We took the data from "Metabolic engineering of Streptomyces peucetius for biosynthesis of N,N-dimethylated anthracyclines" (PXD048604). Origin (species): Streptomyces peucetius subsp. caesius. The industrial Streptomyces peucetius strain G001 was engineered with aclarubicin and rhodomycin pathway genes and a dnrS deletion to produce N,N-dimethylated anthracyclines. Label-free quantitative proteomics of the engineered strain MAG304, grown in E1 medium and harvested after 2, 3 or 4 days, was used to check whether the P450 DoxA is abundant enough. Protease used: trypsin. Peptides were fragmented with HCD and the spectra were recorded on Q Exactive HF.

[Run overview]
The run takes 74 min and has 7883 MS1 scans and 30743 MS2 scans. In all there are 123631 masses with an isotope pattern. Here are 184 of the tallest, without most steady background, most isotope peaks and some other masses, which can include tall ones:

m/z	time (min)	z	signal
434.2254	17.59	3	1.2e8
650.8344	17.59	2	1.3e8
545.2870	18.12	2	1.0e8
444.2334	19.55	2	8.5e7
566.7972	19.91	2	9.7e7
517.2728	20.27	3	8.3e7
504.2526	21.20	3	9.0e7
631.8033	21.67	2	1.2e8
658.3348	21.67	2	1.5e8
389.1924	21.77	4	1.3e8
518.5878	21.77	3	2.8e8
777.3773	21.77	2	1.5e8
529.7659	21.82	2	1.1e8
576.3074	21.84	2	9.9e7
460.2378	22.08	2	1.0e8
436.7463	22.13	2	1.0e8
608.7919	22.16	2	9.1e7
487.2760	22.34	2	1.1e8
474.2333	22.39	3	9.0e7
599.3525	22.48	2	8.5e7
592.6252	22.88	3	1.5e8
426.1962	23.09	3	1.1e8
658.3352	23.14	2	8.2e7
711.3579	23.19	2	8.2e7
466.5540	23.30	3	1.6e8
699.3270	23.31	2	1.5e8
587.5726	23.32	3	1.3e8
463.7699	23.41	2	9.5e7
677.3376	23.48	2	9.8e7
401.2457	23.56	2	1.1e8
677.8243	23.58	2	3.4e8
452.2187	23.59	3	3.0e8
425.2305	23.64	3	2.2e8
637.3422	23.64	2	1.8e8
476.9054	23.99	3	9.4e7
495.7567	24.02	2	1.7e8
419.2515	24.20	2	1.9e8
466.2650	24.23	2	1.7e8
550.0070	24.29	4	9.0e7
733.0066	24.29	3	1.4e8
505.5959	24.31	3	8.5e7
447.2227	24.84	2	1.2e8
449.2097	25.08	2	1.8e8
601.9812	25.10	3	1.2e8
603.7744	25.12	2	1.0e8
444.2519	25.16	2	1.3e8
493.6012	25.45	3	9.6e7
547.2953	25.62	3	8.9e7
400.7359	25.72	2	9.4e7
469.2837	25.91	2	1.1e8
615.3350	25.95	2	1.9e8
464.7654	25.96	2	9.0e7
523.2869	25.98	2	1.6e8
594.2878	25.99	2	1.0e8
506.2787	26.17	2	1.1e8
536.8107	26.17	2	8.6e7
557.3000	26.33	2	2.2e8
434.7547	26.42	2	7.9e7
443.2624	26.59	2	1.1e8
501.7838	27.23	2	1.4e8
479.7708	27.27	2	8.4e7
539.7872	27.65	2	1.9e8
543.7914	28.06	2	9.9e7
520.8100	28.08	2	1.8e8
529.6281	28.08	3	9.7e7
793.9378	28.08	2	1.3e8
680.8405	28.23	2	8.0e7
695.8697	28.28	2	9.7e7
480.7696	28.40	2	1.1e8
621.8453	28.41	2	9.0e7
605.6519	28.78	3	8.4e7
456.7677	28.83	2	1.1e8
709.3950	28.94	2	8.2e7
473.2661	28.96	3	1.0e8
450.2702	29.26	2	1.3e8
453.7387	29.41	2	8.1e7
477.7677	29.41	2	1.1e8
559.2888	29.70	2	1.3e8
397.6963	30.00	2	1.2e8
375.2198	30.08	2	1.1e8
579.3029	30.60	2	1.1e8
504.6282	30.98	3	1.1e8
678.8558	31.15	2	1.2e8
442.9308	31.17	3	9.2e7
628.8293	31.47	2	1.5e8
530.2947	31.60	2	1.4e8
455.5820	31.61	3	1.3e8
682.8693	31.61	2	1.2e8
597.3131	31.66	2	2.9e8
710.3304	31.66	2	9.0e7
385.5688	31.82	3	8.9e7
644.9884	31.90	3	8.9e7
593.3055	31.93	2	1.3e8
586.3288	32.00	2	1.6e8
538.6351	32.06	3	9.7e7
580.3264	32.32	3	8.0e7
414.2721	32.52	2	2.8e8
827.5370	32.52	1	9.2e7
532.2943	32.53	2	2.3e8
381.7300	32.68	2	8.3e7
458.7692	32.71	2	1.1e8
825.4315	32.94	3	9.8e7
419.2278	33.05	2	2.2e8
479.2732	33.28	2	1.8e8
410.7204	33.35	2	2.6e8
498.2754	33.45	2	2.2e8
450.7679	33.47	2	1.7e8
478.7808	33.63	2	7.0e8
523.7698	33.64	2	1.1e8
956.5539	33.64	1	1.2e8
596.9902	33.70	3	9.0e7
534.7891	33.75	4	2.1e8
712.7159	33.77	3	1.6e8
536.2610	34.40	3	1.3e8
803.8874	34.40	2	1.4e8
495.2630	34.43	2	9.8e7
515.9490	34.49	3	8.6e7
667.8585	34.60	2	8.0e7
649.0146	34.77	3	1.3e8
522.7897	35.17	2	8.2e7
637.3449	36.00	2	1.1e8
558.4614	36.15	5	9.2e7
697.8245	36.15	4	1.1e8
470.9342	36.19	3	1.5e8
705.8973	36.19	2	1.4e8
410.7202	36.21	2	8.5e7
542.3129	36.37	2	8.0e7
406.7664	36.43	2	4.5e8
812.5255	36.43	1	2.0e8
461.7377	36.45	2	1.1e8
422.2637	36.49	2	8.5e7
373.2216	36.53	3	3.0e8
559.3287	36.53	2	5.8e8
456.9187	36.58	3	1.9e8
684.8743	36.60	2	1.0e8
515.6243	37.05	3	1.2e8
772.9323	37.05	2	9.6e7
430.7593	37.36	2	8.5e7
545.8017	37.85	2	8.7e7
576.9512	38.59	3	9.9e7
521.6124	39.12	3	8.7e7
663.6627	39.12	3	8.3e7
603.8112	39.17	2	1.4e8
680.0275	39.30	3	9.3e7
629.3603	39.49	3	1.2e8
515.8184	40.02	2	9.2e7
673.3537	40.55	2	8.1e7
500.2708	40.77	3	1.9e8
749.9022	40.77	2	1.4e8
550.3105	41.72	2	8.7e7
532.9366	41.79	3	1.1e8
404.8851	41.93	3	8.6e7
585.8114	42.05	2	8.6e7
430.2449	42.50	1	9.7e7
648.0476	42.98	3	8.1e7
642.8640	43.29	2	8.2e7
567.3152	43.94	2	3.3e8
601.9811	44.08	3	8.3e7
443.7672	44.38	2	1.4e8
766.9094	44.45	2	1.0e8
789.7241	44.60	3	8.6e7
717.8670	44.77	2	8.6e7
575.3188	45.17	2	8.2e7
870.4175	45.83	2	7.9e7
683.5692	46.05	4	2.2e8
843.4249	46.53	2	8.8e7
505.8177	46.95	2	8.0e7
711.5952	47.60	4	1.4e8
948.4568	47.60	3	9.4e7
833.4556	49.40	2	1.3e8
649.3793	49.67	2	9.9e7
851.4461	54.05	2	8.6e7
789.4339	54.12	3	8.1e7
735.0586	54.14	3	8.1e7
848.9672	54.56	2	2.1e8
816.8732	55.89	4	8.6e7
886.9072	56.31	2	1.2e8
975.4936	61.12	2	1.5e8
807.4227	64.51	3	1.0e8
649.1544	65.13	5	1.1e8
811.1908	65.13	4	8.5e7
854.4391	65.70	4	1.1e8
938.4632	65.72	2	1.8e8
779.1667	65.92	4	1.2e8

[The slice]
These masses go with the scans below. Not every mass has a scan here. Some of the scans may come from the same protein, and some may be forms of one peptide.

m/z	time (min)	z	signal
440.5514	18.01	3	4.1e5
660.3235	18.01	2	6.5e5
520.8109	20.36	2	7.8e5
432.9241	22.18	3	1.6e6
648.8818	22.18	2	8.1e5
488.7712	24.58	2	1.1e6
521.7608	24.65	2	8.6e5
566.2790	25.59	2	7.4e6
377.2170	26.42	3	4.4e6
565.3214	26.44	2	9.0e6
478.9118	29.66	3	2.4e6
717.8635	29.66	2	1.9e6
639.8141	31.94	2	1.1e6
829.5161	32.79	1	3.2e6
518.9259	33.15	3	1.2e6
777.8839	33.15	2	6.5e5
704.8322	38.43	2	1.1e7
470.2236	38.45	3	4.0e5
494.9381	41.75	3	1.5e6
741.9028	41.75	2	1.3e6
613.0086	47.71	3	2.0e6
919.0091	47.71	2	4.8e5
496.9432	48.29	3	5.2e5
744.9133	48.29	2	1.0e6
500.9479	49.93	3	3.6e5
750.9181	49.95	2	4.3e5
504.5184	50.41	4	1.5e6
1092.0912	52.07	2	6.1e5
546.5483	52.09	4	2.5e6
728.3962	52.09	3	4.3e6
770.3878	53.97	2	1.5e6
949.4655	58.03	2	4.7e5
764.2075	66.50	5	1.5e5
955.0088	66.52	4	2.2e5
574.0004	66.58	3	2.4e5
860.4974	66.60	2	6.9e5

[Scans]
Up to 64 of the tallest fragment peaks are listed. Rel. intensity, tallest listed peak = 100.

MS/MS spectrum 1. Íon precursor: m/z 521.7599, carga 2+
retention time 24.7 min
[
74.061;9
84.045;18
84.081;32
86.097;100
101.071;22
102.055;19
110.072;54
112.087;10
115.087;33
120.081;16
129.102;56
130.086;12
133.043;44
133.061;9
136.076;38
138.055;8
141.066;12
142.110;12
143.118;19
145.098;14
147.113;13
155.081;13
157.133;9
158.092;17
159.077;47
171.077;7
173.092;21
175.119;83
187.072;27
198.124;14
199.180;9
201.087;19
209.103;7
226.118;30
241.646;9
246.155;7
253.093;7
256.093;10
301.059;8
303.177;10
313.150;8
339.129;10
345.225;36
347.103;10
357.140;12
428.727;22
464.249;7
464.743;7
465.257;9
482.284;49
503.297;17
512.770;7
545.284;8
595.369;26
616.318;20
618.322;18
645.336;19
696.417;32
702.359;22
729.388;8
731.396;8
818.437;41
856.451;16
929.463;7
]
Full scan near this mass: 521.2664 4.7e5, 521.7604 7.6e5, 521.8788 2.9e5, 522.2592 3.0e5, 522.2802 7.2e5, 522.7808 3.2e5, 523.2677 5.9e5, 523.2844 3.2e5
Peptide call: DAC[Carbamidomethyl]TLHGLR - 0.99
From: Uncharacterized protein (OGH68_27765, A0ABY6IG43)
Fragment matches: 74.061 Imm-T, 86.097 Imm-L/I, 110.072 Imm-H, 112.087 Imm-R-NH3, 133.043 Imm-C(cam), 158.092 y1-NH3, 159.077 a2, 175.119 y1, 187.072 b2, 241.646 y4++, 345.225 y3, 347.103 b3, 428.727 y7++, 464.249 y8++, 465.257 y4-NH3, 482.284 y4, 595.369 y5, 696.417 y6, 856.451 y7

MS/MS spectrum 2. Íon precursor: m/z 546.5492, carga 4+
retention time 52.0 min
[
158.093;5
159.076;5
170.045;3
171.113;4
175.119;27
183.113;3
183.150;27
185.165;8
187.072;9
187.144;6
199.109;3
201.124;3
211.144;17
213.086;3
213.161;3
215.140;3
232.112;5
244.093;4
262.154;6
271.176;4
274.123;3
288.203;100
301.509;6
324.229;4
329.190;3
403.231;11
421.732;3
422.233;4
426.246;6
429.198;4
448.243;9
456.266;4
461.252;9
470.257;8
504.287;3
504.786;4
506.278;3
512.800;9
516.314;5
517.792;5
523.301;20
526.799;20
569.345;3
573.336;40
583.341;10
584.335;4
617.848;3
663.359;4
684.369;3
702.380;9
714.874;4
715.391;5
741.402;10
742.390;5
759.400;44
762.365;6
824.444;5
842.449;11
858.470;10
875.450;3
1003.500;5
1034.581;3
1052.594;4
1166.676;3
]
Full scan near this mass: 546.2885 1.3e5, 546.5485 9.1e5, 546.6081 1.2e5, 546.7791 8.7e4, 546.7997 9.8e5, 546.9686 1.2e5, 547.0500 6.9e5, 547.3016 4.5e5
Peptide call: AAYKHGLTPILC[Carbamidomethyl]VGEGLDIR - 0.99
Fragment matches: 158.093 y1-NH3, 159.076 internal-GE-CO, 171.113 internal-GL, 175.119 y1, 183.150 internal-PI-CO, 187.072 internal-GE, 187.144 internal-LT-CO, 199.109 internal-TP, 211.144 internal-PI, 215.140 internal-LT, 244.093 internal-GEG, 271.176 y2-NH3, 274.123 internal-LC[Carbamidomethyl], 288.203 y2, 324.229 internal-PIL, 403.231 y3, 421.732 b8++, 461.252 b9-H2O++, 470.257 b9++, 516.314 y4, 517.792 b10-H2O++, 526.799 b10++, 573.336 y5, 583.341 b11++, 663.359 b12++, 684.369 y6-H2O, 702.380 y6, 741.402 b7, 759.400 y7, 824.444 b8-H2O, 842.449 b8, 858.470 y8, 1034.581 b10-H2O, 1052.594 b10
Apparently also in the isolation window: KLDFEEIQIPPGPR (3+, m/z 546.97): 426.246 y4, 523.301 y5, 762.365 b6, 875.450 b7

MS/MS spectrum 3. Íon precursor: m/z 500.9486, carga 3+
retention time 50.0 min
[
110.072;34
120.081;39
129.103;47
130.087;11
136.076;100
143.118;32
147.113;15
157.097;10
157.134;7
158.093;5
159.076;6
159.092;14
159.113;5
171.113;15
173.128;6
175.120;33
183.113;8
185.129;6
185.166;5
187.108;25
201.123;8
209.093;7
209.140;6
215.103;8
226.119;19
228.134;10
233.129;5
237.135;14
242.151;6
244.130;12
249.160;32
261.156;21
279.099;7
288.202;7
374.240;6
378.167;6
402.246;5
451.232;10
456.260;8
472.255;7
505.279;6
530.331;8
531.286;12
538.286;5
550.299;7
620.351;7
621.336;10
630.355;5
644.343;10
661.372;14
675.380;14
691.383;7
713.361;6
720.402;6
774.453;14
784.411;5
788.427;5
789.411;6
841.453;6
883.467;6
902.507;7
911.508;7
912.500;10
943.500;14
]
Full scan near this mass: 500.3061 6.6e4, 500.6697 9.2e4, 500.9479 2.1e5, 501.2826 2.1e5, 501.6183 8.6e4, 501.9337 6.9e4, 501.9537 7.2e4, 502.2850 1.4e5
Peptide call: LYDVVHVAVMINK - 0.99
From: Phosphopantetheine adenylyltransferase (coaD, A0ABY6II55)
Fragment matches: 110.072 Imm-H, 129.103 y1-H2O, 130.087 y1-NH3, 136.076 Imm-Y, 147.113 y1, 244.130 y2-NH3, 249.160 a2, 261.156 y2, 374.240 y3, 378.167 internal-YDV, 451.232 internal-DVVH, 456.260 y8++, 505.279 y4, 675.380 y6, 774.453 y7, 911.508 y8

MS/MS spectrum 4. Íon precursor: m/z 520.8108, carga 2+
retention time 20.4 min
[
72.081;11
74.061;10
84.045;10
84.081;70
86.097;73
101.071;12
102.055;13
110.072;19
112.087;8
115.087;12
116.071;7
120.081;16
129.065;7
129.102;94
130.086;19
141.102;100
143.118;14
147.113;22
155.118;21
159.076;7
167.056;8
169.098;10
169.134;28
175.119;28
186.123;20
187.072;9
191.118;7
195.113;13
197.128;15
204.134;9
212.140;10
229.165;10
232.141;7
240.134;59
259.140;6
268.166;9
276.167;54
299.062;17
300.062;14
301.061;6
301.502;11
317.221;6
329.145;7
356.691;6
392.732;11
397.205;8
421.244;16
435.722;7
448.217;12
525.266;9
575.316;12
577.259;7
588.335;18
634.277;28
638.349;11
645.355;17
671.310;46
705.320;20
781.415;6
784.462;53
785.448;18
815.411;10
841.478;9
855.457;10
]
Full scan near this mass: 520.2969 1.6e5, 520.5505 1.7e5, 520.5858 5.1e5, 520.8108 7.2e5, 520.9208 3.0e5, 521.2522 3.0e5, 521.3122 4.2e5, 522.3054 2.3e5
Peptide call: K[Carbamidomethyl]APVAEQLK - 0.60; alternatively [Carbamidomethyl]-KAPVAEQLK - 0.30
Fragment matches (top candidate): 72.081 Imm-V, 84.045 Imm-E-H2O, 84.081 Imm-K-NH3, 86.097 Imm-L/I, 101.071 Imm-Q, 102.055 Imm-E, 129.102 y1-H2O, 130.086 y1-NH3, 147.113 y1, 229.165 a2, 240.134 b2-NH3, 268.166 internal-APV, 329.145 internal-AEQ, 392.732 y7++, 397.205 internal-PVAE, 525.266 internal-PVAEQ, 588.335 y5, 638.349 internal-PVAEQL, 781.415 b7, 784.462 y7

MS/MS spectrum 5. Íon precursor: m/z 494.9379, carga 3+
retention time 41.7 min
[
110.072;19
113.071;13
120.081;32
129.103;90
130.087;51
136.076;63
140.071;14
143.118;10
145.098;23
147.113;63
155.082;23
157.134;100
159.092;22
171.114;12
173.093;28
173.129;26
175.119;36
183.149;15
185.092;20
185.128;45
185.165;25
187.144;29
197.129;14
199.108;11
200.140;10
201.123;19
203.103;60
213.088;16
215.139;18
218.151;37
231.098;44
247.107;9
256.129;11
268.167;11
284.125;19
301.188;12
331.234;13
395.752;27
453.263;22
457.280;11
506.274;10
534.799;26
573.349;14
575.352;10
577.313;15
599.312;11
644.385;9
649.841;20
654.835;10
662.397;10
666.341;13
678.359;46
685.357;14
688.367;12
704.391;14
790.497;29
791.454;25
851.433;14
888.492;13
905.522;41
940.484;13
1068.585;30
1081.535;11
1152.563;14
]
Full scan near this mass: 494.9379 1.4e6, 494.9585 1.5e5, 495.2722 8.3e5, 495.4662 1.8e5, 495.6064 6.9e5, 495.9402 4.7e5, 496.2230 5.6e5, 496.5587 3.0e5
Peptide call: LATEYN[Deamidated]GRFVLAK - 0.99
Fragment matches: 120.081 Imm-F, 129.103 y1-H2O, 130.087 y1-NH3, 136.076 Imm-Y, 145.098 internal-AT-CO, 147.113 y1, 155.082 internal-AT-H2O, 157.134 a2, 173.093 internal-AT, 185.128 b2, 200.140 y2-H2O, 201.123 y2-NH3, 203.103 internal-TE-CO, 213.088 internal-TE-H2O, 218.151 y2, 231.098 internal-TE, 268.167 b3-H2O, 331.234 y3, 395.752 y7++, 453.263 y8++, 534.799 y9++, 599.312 y10++, 649.841 y11++, 685.357 y12++, 790.497 y7, 888.492 y8-NH3, 905.522 y8, 1068.585 y9, 1152.563 b10

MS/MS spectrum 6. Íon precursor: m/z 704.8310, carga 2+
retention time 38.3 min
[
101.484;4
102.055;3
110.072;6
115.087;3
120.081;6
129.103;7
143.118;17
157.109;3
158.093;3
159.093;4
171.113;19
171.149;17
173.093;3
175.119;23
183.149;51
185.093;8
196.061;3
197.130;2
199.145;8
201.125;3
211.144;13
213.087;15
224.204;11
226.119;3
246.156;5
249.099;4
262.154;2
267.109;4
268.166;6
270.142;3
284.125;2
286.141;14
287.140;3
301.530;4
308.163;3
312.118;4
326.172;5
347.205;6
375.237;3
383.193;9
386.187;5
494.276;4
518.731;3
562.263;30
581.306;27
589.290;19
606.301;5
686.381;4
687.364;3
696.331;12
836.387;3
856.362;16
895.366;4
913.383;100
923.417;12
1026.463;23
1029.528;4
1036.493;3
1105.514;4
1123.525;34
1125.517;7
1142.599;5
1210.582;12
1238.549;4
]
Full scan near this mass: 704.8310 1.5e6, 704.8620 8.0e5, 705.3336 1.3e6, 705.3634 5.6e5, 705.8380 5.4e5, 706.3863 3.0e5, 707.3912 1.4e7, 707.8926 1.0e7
Peptide call: VADPIGC[Carbamidomethyl]DSFTAR - 0.99
Fragment matches: 120.081 Imm-F, 143.118 a2, 157.109 y1-H2O, 158.093 y1-NH3, 171.113 b2, 173.093 internal-TA, 175.119 y1, 183.149 internal-PI-CO, 185.093 internal-DP-CO, 211.144 internal-PI, 213.087 internal-DP, 246.156 y2, 268.166 internal-PIG, 284.125 internal-ADP, 286.141 b3, 326.172 internal-DPI, 347.205 y3, 383.193 b4, 494.276 y4, 562.263 y10++, 581.306 y5, 696.331 y6, 856.362 y7, 895.366 y8-H2O, 913.383 y8, 1026.463 y9, 1105.514 y10-H2O, 1123.525 y10, 1238.549 y11

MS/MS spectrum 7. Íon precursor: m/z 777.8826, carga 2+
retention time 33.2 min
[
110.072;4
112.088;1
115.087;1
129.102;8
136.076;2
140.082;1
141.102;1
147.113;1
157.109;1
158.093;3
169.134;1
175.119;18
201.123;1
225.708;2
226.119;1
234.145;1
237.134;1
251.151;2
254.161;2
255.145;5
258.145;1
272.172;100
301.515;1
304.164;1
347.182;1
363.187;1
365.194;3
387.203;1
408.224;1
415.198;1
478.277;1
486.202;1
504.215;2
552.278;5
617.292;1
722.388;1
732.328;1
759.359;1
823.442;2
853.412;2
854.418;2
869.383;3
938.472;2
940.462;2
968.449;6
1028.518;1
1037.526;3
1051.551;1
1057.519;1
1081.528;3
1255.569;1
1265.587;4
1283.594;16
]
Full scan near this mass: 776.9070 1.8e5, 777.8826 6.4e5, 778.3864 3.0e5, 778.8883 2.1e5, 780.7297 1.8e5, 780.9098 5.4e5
Peptide call: MDKELDHVLSDPR - 0.99
From: TerD family protein (OGH68_08495, A0ABY6I3G0)
Fragment matches: 110.072 Imm-H, 112.088 Imm-R-NH3, 157.109 y1-H2O, 158.093 y1-NH3, 175.119 y1, 201.123 internal-LS, 237.134 internal-HV, 254.161 y2-H2O, 255.145 y2-NH3, 258.145 internal-KE, 272.172 y2, 387.203 y3, 486.202 b4-H2O, 504.215 b4, 617.292 b5, 732.328 b6, 823.442 y7, 869.383 b7, 938.472 y8, 940.462 a8, 968.449 b8, 1051.551 y9, 1081.528 b9, 1265.587 b11-H2O, 1283.594 b11

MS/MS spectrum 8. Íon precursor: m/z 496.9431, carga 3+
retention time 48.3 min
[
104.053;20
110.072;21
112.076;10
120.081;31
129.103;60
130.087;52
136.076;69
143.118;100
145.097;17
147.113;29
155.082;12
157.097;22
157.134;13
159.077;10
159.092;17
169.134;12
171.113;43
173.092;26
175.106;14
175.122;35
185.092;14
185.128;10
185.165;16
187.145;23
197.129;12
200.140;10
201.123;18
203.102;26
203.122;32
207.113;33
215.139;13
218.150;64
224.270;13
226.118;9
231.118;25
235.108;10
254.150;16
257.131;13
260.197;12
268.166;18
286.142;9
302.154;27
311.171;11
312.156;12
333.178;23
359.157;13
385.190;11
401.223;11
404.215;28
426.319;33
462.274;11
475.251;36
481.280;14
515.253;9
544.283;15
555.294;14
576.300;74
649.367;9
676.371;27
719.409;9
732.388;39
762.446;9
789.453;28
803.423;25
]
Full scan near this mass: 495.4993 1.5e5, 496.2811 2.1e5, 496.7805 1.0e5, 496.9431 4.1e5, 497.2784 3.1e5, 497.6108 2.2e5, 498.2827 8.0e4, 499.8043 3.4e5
Peptide call: AVMVATLAGVTAADAK - 0.99
Fragment matches: 104.053 Imm-M, 129.103 y1-H2O, 130.087 y1-NH3, 143.118 a2, 145.097 internal-AT-CO, 147.113 y1, 155.082 internal-AT-H2O, 157.097 internal-GV, 157.134 internal-LA-CO, 171.113 b2, 173.092 internal-AT, 185.128 internal-LA, 187.145 internal-TL-CO, 197.129 internal-TL-H2O, 200.140 y2-H2O, 201.123 y2-NH3, 203.122 internal-VM-CO, 215.139 internal-TL, 218.150 y2, 231.118 internal-VM, 302.154 b3, 333.178 y3, 359.157 internal-TAAD, 401.223 b4, 404.215 y4, 475.251 y5, 555.294 b6-H2O, 576.300 y6, 732.388 y8, 803.423 y9

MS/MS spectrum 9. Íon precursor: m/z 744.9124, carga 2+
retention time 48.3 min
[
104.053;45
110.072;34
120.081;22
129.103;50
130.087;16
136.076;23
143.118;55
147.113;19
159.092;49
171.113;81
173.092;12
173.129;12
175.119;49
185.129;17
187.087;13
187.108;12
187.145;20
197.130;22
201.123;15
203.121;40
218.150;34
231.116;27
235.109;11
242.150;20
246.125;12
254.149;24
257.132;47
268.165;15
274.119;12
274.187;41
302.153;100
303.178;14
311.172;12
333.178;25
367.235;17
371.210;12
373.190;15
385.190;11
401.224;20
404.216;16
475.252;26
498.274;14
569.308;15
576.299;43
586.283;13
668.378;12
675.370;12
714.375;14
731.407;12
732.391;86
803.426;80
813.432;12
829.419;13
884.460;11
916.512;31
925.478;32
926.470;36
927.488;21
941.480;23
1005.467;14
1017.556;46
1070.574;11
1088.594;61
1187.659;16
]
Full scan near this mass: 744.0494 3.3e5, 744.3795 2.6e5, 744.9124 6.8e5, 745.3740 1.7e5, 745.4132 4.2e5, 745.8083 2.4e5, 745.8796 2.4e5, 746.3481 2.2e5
Same neutral mass as scan 8, at another charge and at about the same time. Recurring here: that scan's y1, y2, y3, y4, y5, y6, y8 and y9.
Peptide call: AVMVATLAGVTAADAK - 0.99
Fragment matches: 104.053 Imm-M, 129.103 y1-H2O, 130.087 y1-NH3, 143.118 a2, 147.113 y1, 171.113 b2, 173.092 internal-AT, 185.129 internal-LA, 201.123 y2-NH3, 203.121 internal-VM-CO, 218.150 y2, 231.116 internal-VM, 242.150 internal-LAG, 302.153 b3, 333.178 y3, 401.224 b4, 404.216 y4, 475.252 y5, 576.299 y6, 668.378 b7-H2O, 675.370 y7, 714.375 y8-H2O, 732.391 y8, 803.426 y9, 916.512 y10, 1017.556 y11, 1070.574 y12-H2O, 1088.594 y12, 1187.659 y13

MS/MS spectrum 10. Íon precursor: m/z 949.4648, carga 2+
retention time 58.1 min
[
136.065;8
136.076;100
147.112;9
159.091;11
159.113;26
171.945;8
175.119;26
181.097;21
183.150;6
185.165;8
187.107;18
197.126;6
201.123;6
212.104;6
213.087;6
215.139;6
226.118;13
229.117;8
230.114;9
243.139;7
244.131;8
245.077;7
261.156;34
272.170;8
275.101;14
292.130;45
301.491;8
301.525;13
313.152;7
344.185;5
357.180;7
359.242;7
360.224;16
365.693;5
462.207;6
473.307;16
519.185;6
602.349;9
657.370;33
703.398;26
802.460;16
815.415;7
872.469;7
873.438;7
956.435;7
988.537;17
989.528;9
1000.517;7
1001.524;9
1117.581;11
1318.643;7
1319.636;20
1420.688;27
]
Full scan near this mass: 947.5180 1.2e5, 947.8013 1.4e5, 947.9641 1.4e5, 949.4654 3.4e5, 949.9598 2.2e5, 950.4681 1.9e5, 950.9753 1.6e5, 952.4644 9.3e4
Peptide call: SVYQTSDEWVTELVNK - 0.99
Fragment matches: 136.076 Imm-Y, 147.112 y1, 159.091 Imm-W, 159.113 a2, 187.107 b2, 201.123 internal-VT, 230.114 internal-QT, 244.131 y2-NH3, 245.077 internal-DE, 261.156 y2, 292.130 internal-YQ, 360.224 y3, 473.307 y4, 602.349 y5, 703.398 y6, 802.460 y7, 988.537 y8, 1117.581 y9, 1319.636 y11, 1420.688 y12

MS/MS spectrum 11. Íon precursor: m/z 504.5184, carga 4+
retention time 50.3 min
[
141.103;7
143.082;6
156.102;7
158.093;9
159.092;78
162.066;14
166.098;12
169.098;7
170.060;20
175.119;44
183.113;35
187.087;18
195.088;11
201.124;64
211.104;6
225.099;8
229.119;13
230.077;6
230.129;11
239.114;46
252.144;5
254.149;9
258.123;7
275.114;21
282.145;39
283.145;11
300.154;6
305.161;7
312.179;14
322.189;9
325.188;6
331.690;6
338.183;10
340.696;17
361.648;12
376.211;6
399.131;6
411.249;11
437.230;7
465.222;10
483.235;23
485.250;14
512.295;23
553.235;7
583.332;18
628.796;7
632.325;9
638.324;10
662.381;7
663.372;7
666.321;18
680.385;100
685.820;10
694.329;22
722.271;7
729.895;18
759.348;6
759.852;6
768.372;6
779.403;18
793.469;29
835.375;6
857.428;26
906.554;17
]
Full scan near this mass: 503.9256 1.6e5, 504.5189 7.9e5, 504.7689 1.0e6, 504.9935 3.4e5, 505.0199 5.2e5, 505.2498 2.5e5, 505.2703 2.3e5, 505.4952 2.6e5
Peptide call: EVAAWGGDVSHLLPATVHR - 0.99
From: Phosphopantetheine adenylyltransferase (coaD, A0ABY6II55)
Fragment matches: 141.103 internal-PA-CO, 143.082 internal-AA, 158.093 y1-NH3, 159.092 Imm-W, 169.098 internal-PA, 175.119 y1, 201.124 a2, 225.099 internal-SH, 229.119 b2, 230.077 internal-GGD, 230.129 internal-AW-CO, 258.123 internal-AW, 282.145 b3-H2O, 300.154 b3, 312.179 y2, 331.690 y6-H2O++, 338.183 internal-SHL, 340.696 y6++, 411.249 y3, 512.295 y4, 583.332 y5, 680.385 y6, 729.895 y14++, 793.469 y7, 906.554 y8

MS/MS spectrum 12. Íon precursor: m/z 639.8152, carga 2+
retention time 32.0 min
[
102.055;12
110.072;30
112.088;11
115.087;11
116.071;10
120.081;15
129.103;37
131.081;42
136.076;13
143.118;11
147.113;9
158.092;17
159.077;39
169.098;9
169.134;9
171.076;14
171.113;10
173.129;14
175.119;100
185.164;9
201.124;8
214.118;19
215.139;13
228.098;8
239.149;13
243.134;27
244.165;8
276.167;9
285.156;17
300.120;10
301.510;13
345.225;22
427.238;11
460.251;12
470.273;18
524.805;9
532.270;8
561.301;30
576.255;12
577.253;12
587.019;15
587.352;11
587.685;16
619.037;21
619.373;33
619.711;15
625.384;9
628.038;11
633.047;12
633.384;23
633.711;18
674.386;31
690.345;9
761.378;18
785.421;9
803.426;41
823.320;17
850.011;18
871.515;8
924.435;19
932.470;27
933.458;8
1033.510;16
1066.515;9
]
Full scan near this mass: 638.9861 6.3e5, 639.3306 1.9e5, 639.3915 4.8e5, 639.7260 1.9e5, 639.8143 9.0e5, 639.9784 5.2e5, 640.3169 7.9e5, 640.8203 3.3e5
Peptide call: SASTEELTDAVR - 0.99
From: Response regulator transcription factor (OGH68_09290, A0ABY6I4J2)
Fragment matches: 102.055 Imm-E, 112.088 Imm-R-NH3, 131.081 a2, 158.092 y1-NH3, 159.077 b2, 175.119 y1, 228.098 b3-H2O, 345.225 y3, 460.251 y4, 561.301 y5, 674.386 y6, 785.421 y7-H2O, 803.426 y7, 932.470 y8, 1033.510 y9

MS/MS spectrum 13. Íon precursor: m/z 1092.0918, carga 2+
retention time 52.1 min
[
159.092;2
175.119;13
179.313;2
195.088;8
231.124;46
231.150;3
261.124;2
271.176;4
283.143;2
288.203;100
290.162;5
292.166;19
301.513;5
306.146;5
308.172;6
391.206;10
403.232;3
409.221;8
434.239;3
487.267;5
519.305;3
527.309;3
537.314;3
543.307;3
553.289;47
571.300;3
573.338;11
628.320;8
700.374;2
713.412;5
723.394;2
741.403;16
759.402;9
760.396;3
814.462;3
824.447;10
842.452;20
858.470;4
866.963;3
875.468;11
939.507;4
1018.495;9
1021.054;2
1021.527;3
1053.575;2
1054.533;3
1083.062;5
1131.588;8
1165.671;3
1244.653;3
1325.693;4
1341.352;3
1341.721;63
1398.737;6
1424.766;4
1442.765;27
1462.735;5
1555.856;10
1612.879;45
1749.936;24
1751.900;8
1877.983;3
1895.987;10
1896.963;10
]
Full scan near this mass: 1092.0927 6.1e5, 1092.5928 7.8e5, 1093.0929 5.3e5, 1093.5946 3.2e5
The same neutral mass as scan 2, in a different charge state and at about the same time. The peaks in common include scan 2's b7, b8, y1, y2, y3, y5, y7 and y8.
Peptide call: AAYKHGLTPILC[Carbamidomethyl]VGEGLDIR - 0.99
Fragment matches: 175.119 y1, 195.088 internal-HG, 271.176 y2-NH3, 288.203 y2, 292.166 internal-YK, 306.146 b3, 308.172 internal-HGL, 403.232 y3, 409.221 internal-HGLT, 434.239 b4, 543.307 a5, 553.289 b5-H2O, 571.300 b5, 573.338 y5, 628.320 b6, 713.412 a7, 723.394 b7-H2O, 741.403 b7, 759.402 y7, 814.462 a8, 824.447 b8-H2O, 842.452 b8, 858.470 y8, 866.963 y16-NH3++, 875.468 y16++, 939.507 b9, 1018.495 y9, 1021.054 y18++, 1131.588 y10, 1165.671 b11, 1244.653 y11, 1325.693 b12, 1341.721 y12, 1424.766 b13, 1442.765 y13, 1555.856 y14, 1612.879 y15, 1749.936 y16, 1877.983 b18-H2O, 1895.987 b18

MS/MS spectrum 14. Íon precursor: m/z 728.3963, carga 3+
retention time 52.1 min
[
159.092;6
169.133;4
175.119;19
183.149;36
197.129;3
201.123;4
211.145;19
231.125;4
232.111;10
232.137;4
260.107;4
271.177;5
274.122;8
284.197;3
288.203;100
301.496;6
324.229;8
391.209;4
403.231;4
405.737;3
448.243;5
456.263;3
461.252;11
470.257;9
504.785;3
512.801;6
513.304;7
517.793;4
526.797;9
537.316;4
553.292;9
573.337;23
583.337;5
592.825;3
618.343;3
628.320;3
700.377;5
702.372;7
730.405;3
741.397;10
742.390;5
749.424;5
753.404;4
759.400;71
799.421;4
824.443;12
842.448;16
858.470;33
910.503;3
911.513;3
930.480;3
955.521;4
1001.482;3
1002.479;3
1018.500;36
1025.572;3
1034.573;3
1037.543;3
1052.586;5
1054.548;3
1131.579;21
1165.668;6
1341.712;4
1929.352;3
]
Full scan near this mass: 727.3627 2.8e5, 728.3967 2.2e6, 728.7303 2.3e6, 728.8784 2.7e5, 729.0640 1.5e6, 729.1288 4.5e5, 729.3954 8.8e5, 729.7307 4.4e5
The same neutral mass as scan 2, in a different charge state and at about the same time. The peaks in common include scan 2's b11++, y1, y2, y3, y5, y6, y7 and y8.
Peptide call: AAYKHGLTPILC[Carbamidomethyl]VGEGLDIR - 0.99
Fragment matches: 175.119 y1, 183.149 internal-PI-CO, 211.145 internal-PI, 232.111 internal-C[Carbamidomethyl]V-CO, 260.107 internal-C[Carbamidomethyl]V, 271.177 y2-NH3, 274.122 internal-LC[Carbamidomethyl], 288.203 y2, 324.229 internal-PIL, 403.231 y3, 461.252 b9-H2O++, 470.257 b9++, 517.793 b10-H2O++, 526.797 b10++, 553.292 b5-H2O, 573.337 y5, 583.337 b11++, 628.320 b6, 702.372 y6, 741.397 b7, 759.400 y7, 824.443 b8-H2O, 842.448 b8, 858.470 y8, 1001.482 y9-NH3, 1002.479 y9-NH3 M+1, 1018.500 y9, 1034.573 b10-H2O, 1052.586 b10, 1131.579 y10, 1165.668 b11, 1341.712 y12

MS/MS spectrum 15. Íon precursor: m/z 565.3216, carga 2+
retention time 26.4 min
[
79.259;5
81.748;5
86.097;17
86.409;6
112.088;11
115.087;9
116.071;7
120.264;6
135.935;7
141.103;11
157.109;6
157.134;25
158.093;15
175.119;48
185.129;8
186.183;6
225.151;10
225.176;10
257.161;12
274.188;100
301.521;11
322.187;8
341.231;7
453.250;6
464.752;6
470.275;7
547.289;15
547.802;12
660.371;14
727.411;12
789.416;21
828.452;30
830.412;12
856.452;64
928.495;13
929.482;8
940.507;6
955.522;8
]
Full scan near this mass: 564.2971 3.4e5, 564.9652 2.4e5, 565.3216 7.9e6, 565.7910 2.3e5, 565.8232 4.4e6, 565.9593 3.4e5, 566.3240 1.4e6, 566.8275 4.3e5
Peptide call: ALRELGSEVR - 0.99
Fragment matches: 86.097 Imm-L/I, 112.088 Imm-R-NH3, 157.109 y1-H2O, 157.134 a2, 158.093 y1-NH3, 175.119 y1, 185.129 b2, 257.161 y2-NH3, 274.188 y2, 341.231 b3, 453.250 b4-NH3, 464.752 y8-NH3++, 470.275 b4, 547.289 y5, 660.371 y6, 727.411 b7, 789.416 y7, 856.452 b8, 928.495 y8-NH3, 955.522 b9

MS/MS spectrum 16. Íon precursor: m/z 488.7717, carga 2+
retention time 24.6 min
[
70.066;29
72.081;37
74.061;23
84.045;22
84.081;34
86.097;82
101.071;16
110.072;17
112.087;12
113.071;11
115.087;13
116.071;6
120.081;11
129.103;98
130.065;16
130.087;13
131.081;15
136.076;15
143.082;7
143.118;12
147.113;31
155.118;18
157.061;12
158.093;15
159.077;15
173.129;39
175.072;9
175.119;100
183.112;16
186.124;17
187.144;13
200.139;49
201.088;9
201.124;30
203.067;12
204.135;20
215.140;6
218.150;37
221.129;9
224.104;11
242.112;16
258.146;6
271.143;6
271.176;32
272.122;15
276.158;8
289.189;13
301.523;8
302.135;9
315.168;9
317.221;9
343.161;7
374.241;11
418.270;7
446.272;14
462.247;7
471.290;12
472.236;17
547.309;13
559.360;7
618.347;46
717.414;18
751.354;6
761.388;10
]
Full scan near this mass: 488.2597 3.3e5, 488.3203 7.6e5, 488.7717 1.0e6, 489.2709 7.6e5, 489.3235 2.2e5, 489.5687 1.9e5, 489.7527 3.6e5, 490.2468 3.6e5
Peptide call: ASTVAETIGK - 0.99
Fragment matches: 72.081 Imm-V, 74.061 Imm-T, 84.045 Imm-E-H2O, 84.081 Imm-K-NH3, 86.097 Imm-L/I, 129.103 y1-H2O, 130.087 y1-NH3, 131.081 a2, 147.113 y1, 159.077 b2, 186.124 y2-H2O, 204.135 y2, 242.112 b3-H2O, 302.135 internal-AET, 317.221 y3, 418.270 y4, 547.309 y5, 618.347 y6, 717.414 y7

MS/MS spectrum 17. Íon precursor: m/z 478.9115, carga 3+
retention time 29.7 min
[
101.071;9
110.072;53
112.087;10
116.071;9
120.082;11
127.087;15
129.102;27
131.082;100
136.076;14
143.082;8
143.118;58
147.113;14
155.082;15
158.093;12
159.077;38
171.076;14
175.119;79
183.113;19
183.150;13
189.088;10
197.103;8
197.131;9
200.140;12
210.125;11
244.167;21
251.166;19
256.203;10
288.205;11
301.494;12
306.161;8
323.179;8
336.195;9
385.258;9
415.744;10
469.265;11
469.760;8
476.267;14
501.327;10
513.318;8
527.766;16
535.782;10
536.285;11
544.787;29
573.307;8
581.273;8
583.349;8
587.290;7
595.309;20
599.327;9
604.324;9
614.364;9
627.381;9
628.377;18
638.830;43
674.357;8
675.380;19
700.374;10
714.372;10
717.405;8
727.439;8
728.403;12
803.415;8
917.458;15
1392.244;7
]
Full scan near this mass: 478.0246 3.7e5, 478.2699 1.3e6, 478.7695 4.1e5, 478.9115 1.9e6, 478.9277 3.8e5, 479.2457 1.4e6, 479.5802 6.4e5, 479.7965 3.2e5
Relative to scan 12, the neutral mass is about 156.10 Da heavier. Shared peaks include that scan's b2 and y1. Moved by the same mass: that scan's y3 to 501.327 (y4 here), y5 to 717.405 (y6 here).
Peptide call: SASTEELTDAVRR - 0.99
From: Response regulator transcription factor (OGH68_09290, A0ABY6I4J2)
Fragment matches: 112.087 Imm-R-NH3, 131.082 a2, 158.093 y1-NH3, 159.077 b2, 175.119 y1, 251.166 y4++, 415.744 y7++, 501.327 y4, 535.782 y9-H2O++, 536.285 y9-NH3++, 544.787 y9++, 595.309 y10++, 599.327 y5-NH3, 638.830 y11++, 674.357 y12++, 700.374 y6-NH3, 717.405 y6

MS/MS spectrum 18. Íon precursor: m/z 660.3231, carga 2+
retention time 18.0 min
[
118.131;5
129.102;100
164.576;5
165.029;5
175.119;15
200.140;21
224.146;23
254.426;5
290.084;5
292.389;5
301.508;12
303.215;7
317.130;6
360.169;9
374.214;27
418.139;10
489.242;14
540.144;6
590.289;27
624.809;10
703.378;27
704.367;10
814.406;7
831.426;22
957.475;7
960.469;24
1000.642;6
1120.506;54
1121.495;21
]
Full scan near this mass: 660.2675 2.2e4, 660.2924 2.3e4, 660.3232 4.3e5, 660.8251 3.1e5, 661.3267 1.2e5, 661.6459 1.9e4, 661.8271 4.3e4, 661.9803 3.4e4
Peptide call: AKC[Carbamidomethyl]EQLTDQAR - 0.99
From: TerD family protein (OGH68_08495, A0ABY6I3G0)
Fragment matches: 175.119 y1, 200.140 b2, 360.169 b3, 374.214 y3, 418.139 internal-C[Carbamidomethyl]EQ, 489.242 y4, 590.289 y5, 624.809 y10++, 703.378 y6, 814.406 y7-NH3, 831.426 y7, 960.469 y8, 1120.506 y9

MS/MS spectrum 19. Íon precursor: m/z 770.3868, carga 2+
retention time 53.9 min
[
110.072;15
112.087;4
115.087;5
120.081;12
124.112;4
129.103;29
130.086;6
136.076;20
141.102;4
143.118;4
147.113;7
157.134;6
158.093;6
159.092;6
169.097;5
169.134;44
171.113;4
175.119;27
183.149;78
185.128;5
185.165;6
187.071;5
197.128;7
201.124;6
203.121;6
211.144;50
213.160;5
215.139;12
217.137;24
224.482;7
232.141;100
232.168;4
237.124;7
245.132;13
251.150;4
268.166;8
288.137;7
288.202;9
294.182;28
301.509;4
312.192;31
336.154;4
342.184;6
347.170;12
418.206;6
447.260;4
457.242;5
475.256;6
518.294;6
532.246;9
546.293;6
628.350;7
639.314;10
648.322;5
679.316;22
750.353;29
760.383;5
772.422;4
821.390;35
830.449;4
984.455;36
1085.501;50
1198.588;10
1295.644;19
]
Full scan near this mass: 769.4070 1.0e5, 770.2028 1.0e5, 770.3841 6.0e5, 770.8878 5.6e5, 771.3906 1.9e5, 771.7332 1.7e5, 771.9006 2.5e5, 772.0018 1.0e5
Peptide call: unknown

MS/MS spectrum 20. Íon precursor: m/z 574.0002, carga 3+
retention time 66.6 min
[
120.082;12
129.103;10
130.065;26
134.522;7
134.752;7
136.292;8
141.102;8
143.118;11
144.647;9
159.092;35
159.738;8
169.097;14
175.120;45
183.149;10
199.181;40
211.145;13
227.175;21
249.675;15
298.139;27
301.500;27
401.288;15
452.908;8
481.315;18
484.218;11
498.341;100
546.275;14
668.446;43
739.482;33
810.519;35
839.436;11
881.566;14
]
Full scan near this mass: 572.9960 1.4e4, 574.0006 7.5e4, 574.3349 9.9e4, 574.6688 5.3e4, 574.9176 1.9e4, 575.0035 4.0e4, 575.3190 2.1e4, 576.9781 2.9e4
Peptide call: LLEPAEWAAAGIPLLR - 0.99
From: Uncharacterized protein (OGH68_27765, A0ABY6IG43)
Fragment matches: 141.102 internal-PA-CO, 159.092 Imm-W, 169.097 internal-PA, 175.120 y1, 183.149 internal-IP-CO, 199.181 a2, 211.145 internal-IP, 227.175 b2, 249.675 y4++, 298.139 internal-EPA, 401.288 y3, 481.315 y4-NH3, 484.218 internal-PAEW, 498.341 y4, 668.446 y6, 739.482 y7, 810.519 y8, 839.436 b7, 881.566 y9

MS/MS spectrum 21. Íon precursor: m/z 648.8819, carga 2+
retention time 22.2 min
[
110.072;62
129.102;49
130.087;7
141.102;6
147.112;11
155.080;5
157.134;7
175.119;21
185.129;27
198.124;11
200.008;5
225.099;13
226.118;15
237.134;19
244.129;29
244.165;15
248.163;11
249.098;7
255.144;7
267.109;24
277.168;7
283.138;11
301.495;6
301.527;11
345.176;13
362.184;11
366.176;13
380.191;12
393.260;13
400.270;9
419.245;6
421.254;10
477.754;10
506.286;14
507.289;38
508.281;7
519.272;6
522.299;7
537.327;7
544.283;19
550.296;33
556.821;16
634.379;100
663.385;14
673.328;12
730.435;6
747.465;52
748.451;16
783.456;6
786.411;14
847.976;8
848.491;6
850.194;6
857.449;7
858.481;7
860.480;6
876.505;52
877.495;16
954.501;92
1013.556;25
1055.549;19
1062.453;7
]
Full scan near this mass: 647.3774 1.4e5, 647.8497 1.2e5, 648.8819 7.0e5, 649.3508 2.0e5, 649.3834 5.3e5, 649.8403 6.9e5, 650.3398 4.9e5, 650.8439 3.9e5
Peptide call: LAVHELPHRPK - 0.99
From: Histidine phosphatase family protein (OGH68_07855, A0ABY6I563)
Fragment matches: 110.072 Imm-H, 129.102 y1-H2O, 130.087 y1-NH3, 147.112 y1, 157.134 a2, 185.129 b2, 237.134 internal-VH, 244.165 y2, 249.098 internal-HE-H2O, 267.109 internal-HE, 362.184 internal-HEL-H2O, 366.176 internal-VHE, 380.191 internal-HEL, 393.260 a4, 400.270 y3, 421.254 b4, 507.289 y8++, 537.327 y4, 550.296 b5, 556.821 y9++, 634.379 y5, 663.385 b6, 730.435 y6-NH3, 747.465 y6, 858.481 y7-H2O, 876.505 y7, 1013.556 y8

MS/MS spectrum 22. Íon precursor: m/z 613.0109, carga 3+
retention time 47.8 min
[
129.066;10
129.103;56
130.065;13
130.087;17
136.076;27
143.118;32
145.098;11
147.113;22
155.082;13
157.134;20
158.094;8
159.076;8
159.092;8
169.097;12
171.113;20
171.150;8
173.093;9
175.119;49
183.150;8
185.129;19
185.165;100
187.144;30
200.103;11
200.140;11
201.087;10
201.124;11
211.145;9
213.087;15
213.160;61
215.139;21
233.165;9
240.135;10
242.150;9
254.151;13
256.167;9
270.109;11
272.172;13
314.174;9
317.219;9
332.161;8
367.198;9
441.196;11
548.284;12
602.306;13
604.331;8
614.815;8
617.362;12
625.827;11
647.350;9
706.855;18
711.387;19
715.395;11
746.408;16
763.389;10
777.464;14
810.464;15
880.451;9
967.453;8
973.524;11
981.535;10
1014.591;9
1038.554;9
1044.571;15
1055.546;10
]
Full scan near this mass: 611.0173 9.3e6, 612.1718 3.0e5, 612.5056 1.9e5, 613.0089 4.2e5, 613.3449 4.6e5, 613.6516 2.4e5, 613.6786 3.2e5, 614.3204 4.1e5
Peptide call: VLVLSASGEHADVLEAVK - 0.90
From: Response regulator transcription factor (OGH68_09290, A0ABY6I4J2)
Fragment matches: 129.103 y1-H2O, 130.087 y1-NH3, 147.113 y1, 185.165 a2, 213.160 b2, 314.174 internal-LEA, 317.219 y3, 706.855 y14++, 981.535 y9

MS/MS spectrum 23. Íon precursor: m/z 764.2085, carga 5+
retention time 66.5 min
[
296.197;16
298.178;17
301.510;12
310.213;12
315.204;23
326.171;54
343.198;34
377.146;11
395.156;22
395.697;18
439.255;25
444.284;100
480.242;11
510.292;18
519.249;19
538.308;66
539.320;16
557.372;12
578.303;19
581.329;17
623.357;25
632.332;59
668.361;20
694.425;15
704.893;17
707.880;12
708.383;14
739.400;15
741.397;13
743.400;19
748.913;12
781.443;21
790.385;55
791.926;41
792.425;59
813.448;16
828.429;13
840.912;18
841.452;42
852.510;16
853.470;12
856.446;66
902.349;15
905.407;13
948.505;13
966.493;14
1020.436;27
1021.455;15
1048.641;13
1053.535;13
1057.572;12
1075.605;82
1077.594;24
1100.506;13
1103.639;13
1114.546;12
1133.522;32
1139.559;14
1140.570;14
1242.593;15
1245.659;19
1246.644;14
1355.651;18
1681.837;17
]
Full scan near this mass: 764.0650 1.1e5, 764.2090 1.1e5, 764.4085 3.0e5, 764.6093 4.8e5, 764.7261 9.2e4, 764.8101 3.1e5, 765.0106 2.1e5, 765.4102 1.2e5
Peptide call: TGALPVEIAAVVSNHTDFAELVSSYGIPFHHIPVTK - 0.90
Fragment matches: 298.178 internal-PVT, 310.213 internal-LPV, 315.204 a4, 326.171 internal-PVE, 343.198 b4, 395.156 internal-SSYG, 439.255 internal-LPVE, 444.284 y4, 510.292 internal-PVEIA, 519.249 internal-PFHH, 538.308 y9++, 539.320 b6, 557.372 y5, 581.329 internal-PVEIAA, 623.357 y11++, 632.332 internal-PFHHI, 668.361 b7, 694.425 y6, 704.893 y12++, 739.400 y13-H2O++, 781.443 b8, 791.926 y14++, 792.425 y14++ M+1, 841.452 y15++, 1075.605 y9, 1103.639 b12-H2O
Apparently also in the isolation window: GVSTNLPFLGAVLDDPDFQAGR (3+, m/z 763.72): 578.303 y5, 790.385 y7, 905.407 y8, 1020.436 y9, 1057.572 b11, 1133.522 y10

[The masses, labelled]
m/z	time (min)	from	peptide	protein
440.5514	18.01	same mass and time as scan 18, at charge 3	AKC[Carbamidomethyl]EQLTDQAR	TerD family protein (A0ABY6I3G0)
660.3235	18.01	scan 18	AKC[Carbamidomethyl]EQLTDQAR	TerD family protein (A0ABY6I3G0)
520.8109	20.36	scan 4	K[Carbamidomethyl]APVAEQLK (site uncertain)	-
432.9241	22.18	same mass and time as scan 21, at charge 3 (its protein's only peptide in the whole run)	LAVHELPHRPK	Histidine phosphatase family protein (A0ABY6I563) (rests on one peptide)
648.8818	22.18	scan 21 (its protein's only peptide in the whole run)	LAVHELPHRPK	Histidine phosphatase family protein (A0ABY6I563) (rests on one peptide)
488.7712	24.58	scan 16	ASTVAETIGK	-
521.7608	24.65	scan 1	DAC[Carbamidomethyl]TLHGLR	Uncharacterized protein (A0ABY6IG43)
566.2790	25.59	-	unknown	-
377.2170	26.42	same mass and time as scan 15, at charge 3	ALRELGSEVR	-
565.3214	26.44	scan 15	ALRELGSEVR	-
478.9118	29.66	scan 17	SASTEELTDAVRR	Response regulator transcription factor (A0ABY6I4J2)
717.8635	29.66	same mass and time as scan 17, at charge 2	SASTEELTDAVRR	Response regulator transcription factor (A0ABY6I4J2)
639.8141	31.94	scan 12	SASTEELTDAVR	Response regulator transcription factor (A0ABY6I4J2)
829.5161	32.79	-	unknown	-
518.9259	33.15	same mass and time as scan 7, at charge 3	MDKELDHVLSDPR	TerD family protein (A0ABY6I3G0)
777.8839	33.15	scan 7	MDKELDHVLSDPR	TerD family protein (A0ABY6I3G0)
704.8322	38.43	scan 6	VADPIGC[Carbamidomethyl]DSFTAR	-
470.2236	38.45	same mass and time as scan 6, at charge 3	VADPIGC[Carbamidomethyl]DSFTAR	-
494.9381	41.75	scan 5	LATEYN[Deamidated]GRFVLAK	-
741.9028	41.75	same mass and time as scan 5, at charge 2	LATEYN[Deamidated]GRFVLAK	-
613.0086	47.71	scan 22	VLVLSASGEHADVLEAVK	Response regulator transcription factor (A0ABY6I4J2)
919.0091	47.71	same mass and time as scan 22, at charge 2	VLVLSASGEHADVLEAVK	Response regulator transcription factor (A0ABY6I4J2)
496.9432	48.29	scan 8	AVMVATLAGVTAADAK	-
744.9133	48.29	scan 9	AVMVATLAGVTAADAK	-
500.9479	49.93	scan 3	LYDVVHVAVMINK	coaD
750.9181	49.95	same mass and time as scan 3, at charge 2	LYDVVHVAVMINK	coaD
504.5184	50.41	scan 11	EVAAWGGDVSHLLPATVHR	coaD
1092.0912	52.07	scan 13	AAYKHGLTPILC[Carbamidomethyl]VGEGLDIR	-
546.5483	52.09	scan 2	AAYKHGLTPILC[Carbamidomethyl]VGEGLDIR	-
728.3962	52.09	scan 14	AAYKHGLTPILC[Carbamidomethyl]VGEGLDIR	-
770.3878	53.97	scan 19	unknown	-
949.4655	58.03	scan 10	SVYQTSDEWVTELVNK	-
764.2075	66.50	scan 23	TGALPVEIAAVVSNHTDFAELVSSYGIPFHHIPVTK	-
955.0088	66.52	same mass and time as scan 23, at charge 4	TGALPVEIAAVVSNHTDFAELVSSYGIPFHHIPVTK	-
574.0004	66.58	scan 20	LLEPAEWAAAGIPLLR	Uncharacterized protein (A0ABY6IG43)
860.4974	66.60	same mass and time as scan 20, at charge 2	LLEPAEWAAAGIPLLR	Uncharacterized protein (A0ABY6IG43)

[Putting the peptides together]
- Scans 1 and 20: 2 peptides of Uncharacterized protein (OGH68_27765, A0ABY6IG43). These scans cover residues 26-41 and 140-148 of its 209 residues.
- Scans 3 and 11: 2 peptides of Phosphopantetheine adenylyltransferase (coaD, A0ABY6II55). These scans cover residues 27-39 and 132-150 of its 160 residues.
- Scans 7 and 18: 2 peptides of TerD family protein (OGH68_08495, A0ABY6I3G0). These scans cover residues 319-331 and 347-357 of its 650 residues.
- Scans 12, 17 and 22: 3 peptides of Response regulator transcription factor (OGH68_09290, A0ABY6I4J2). These scans cover residues 82-99 and 109-121 of its 224 residues.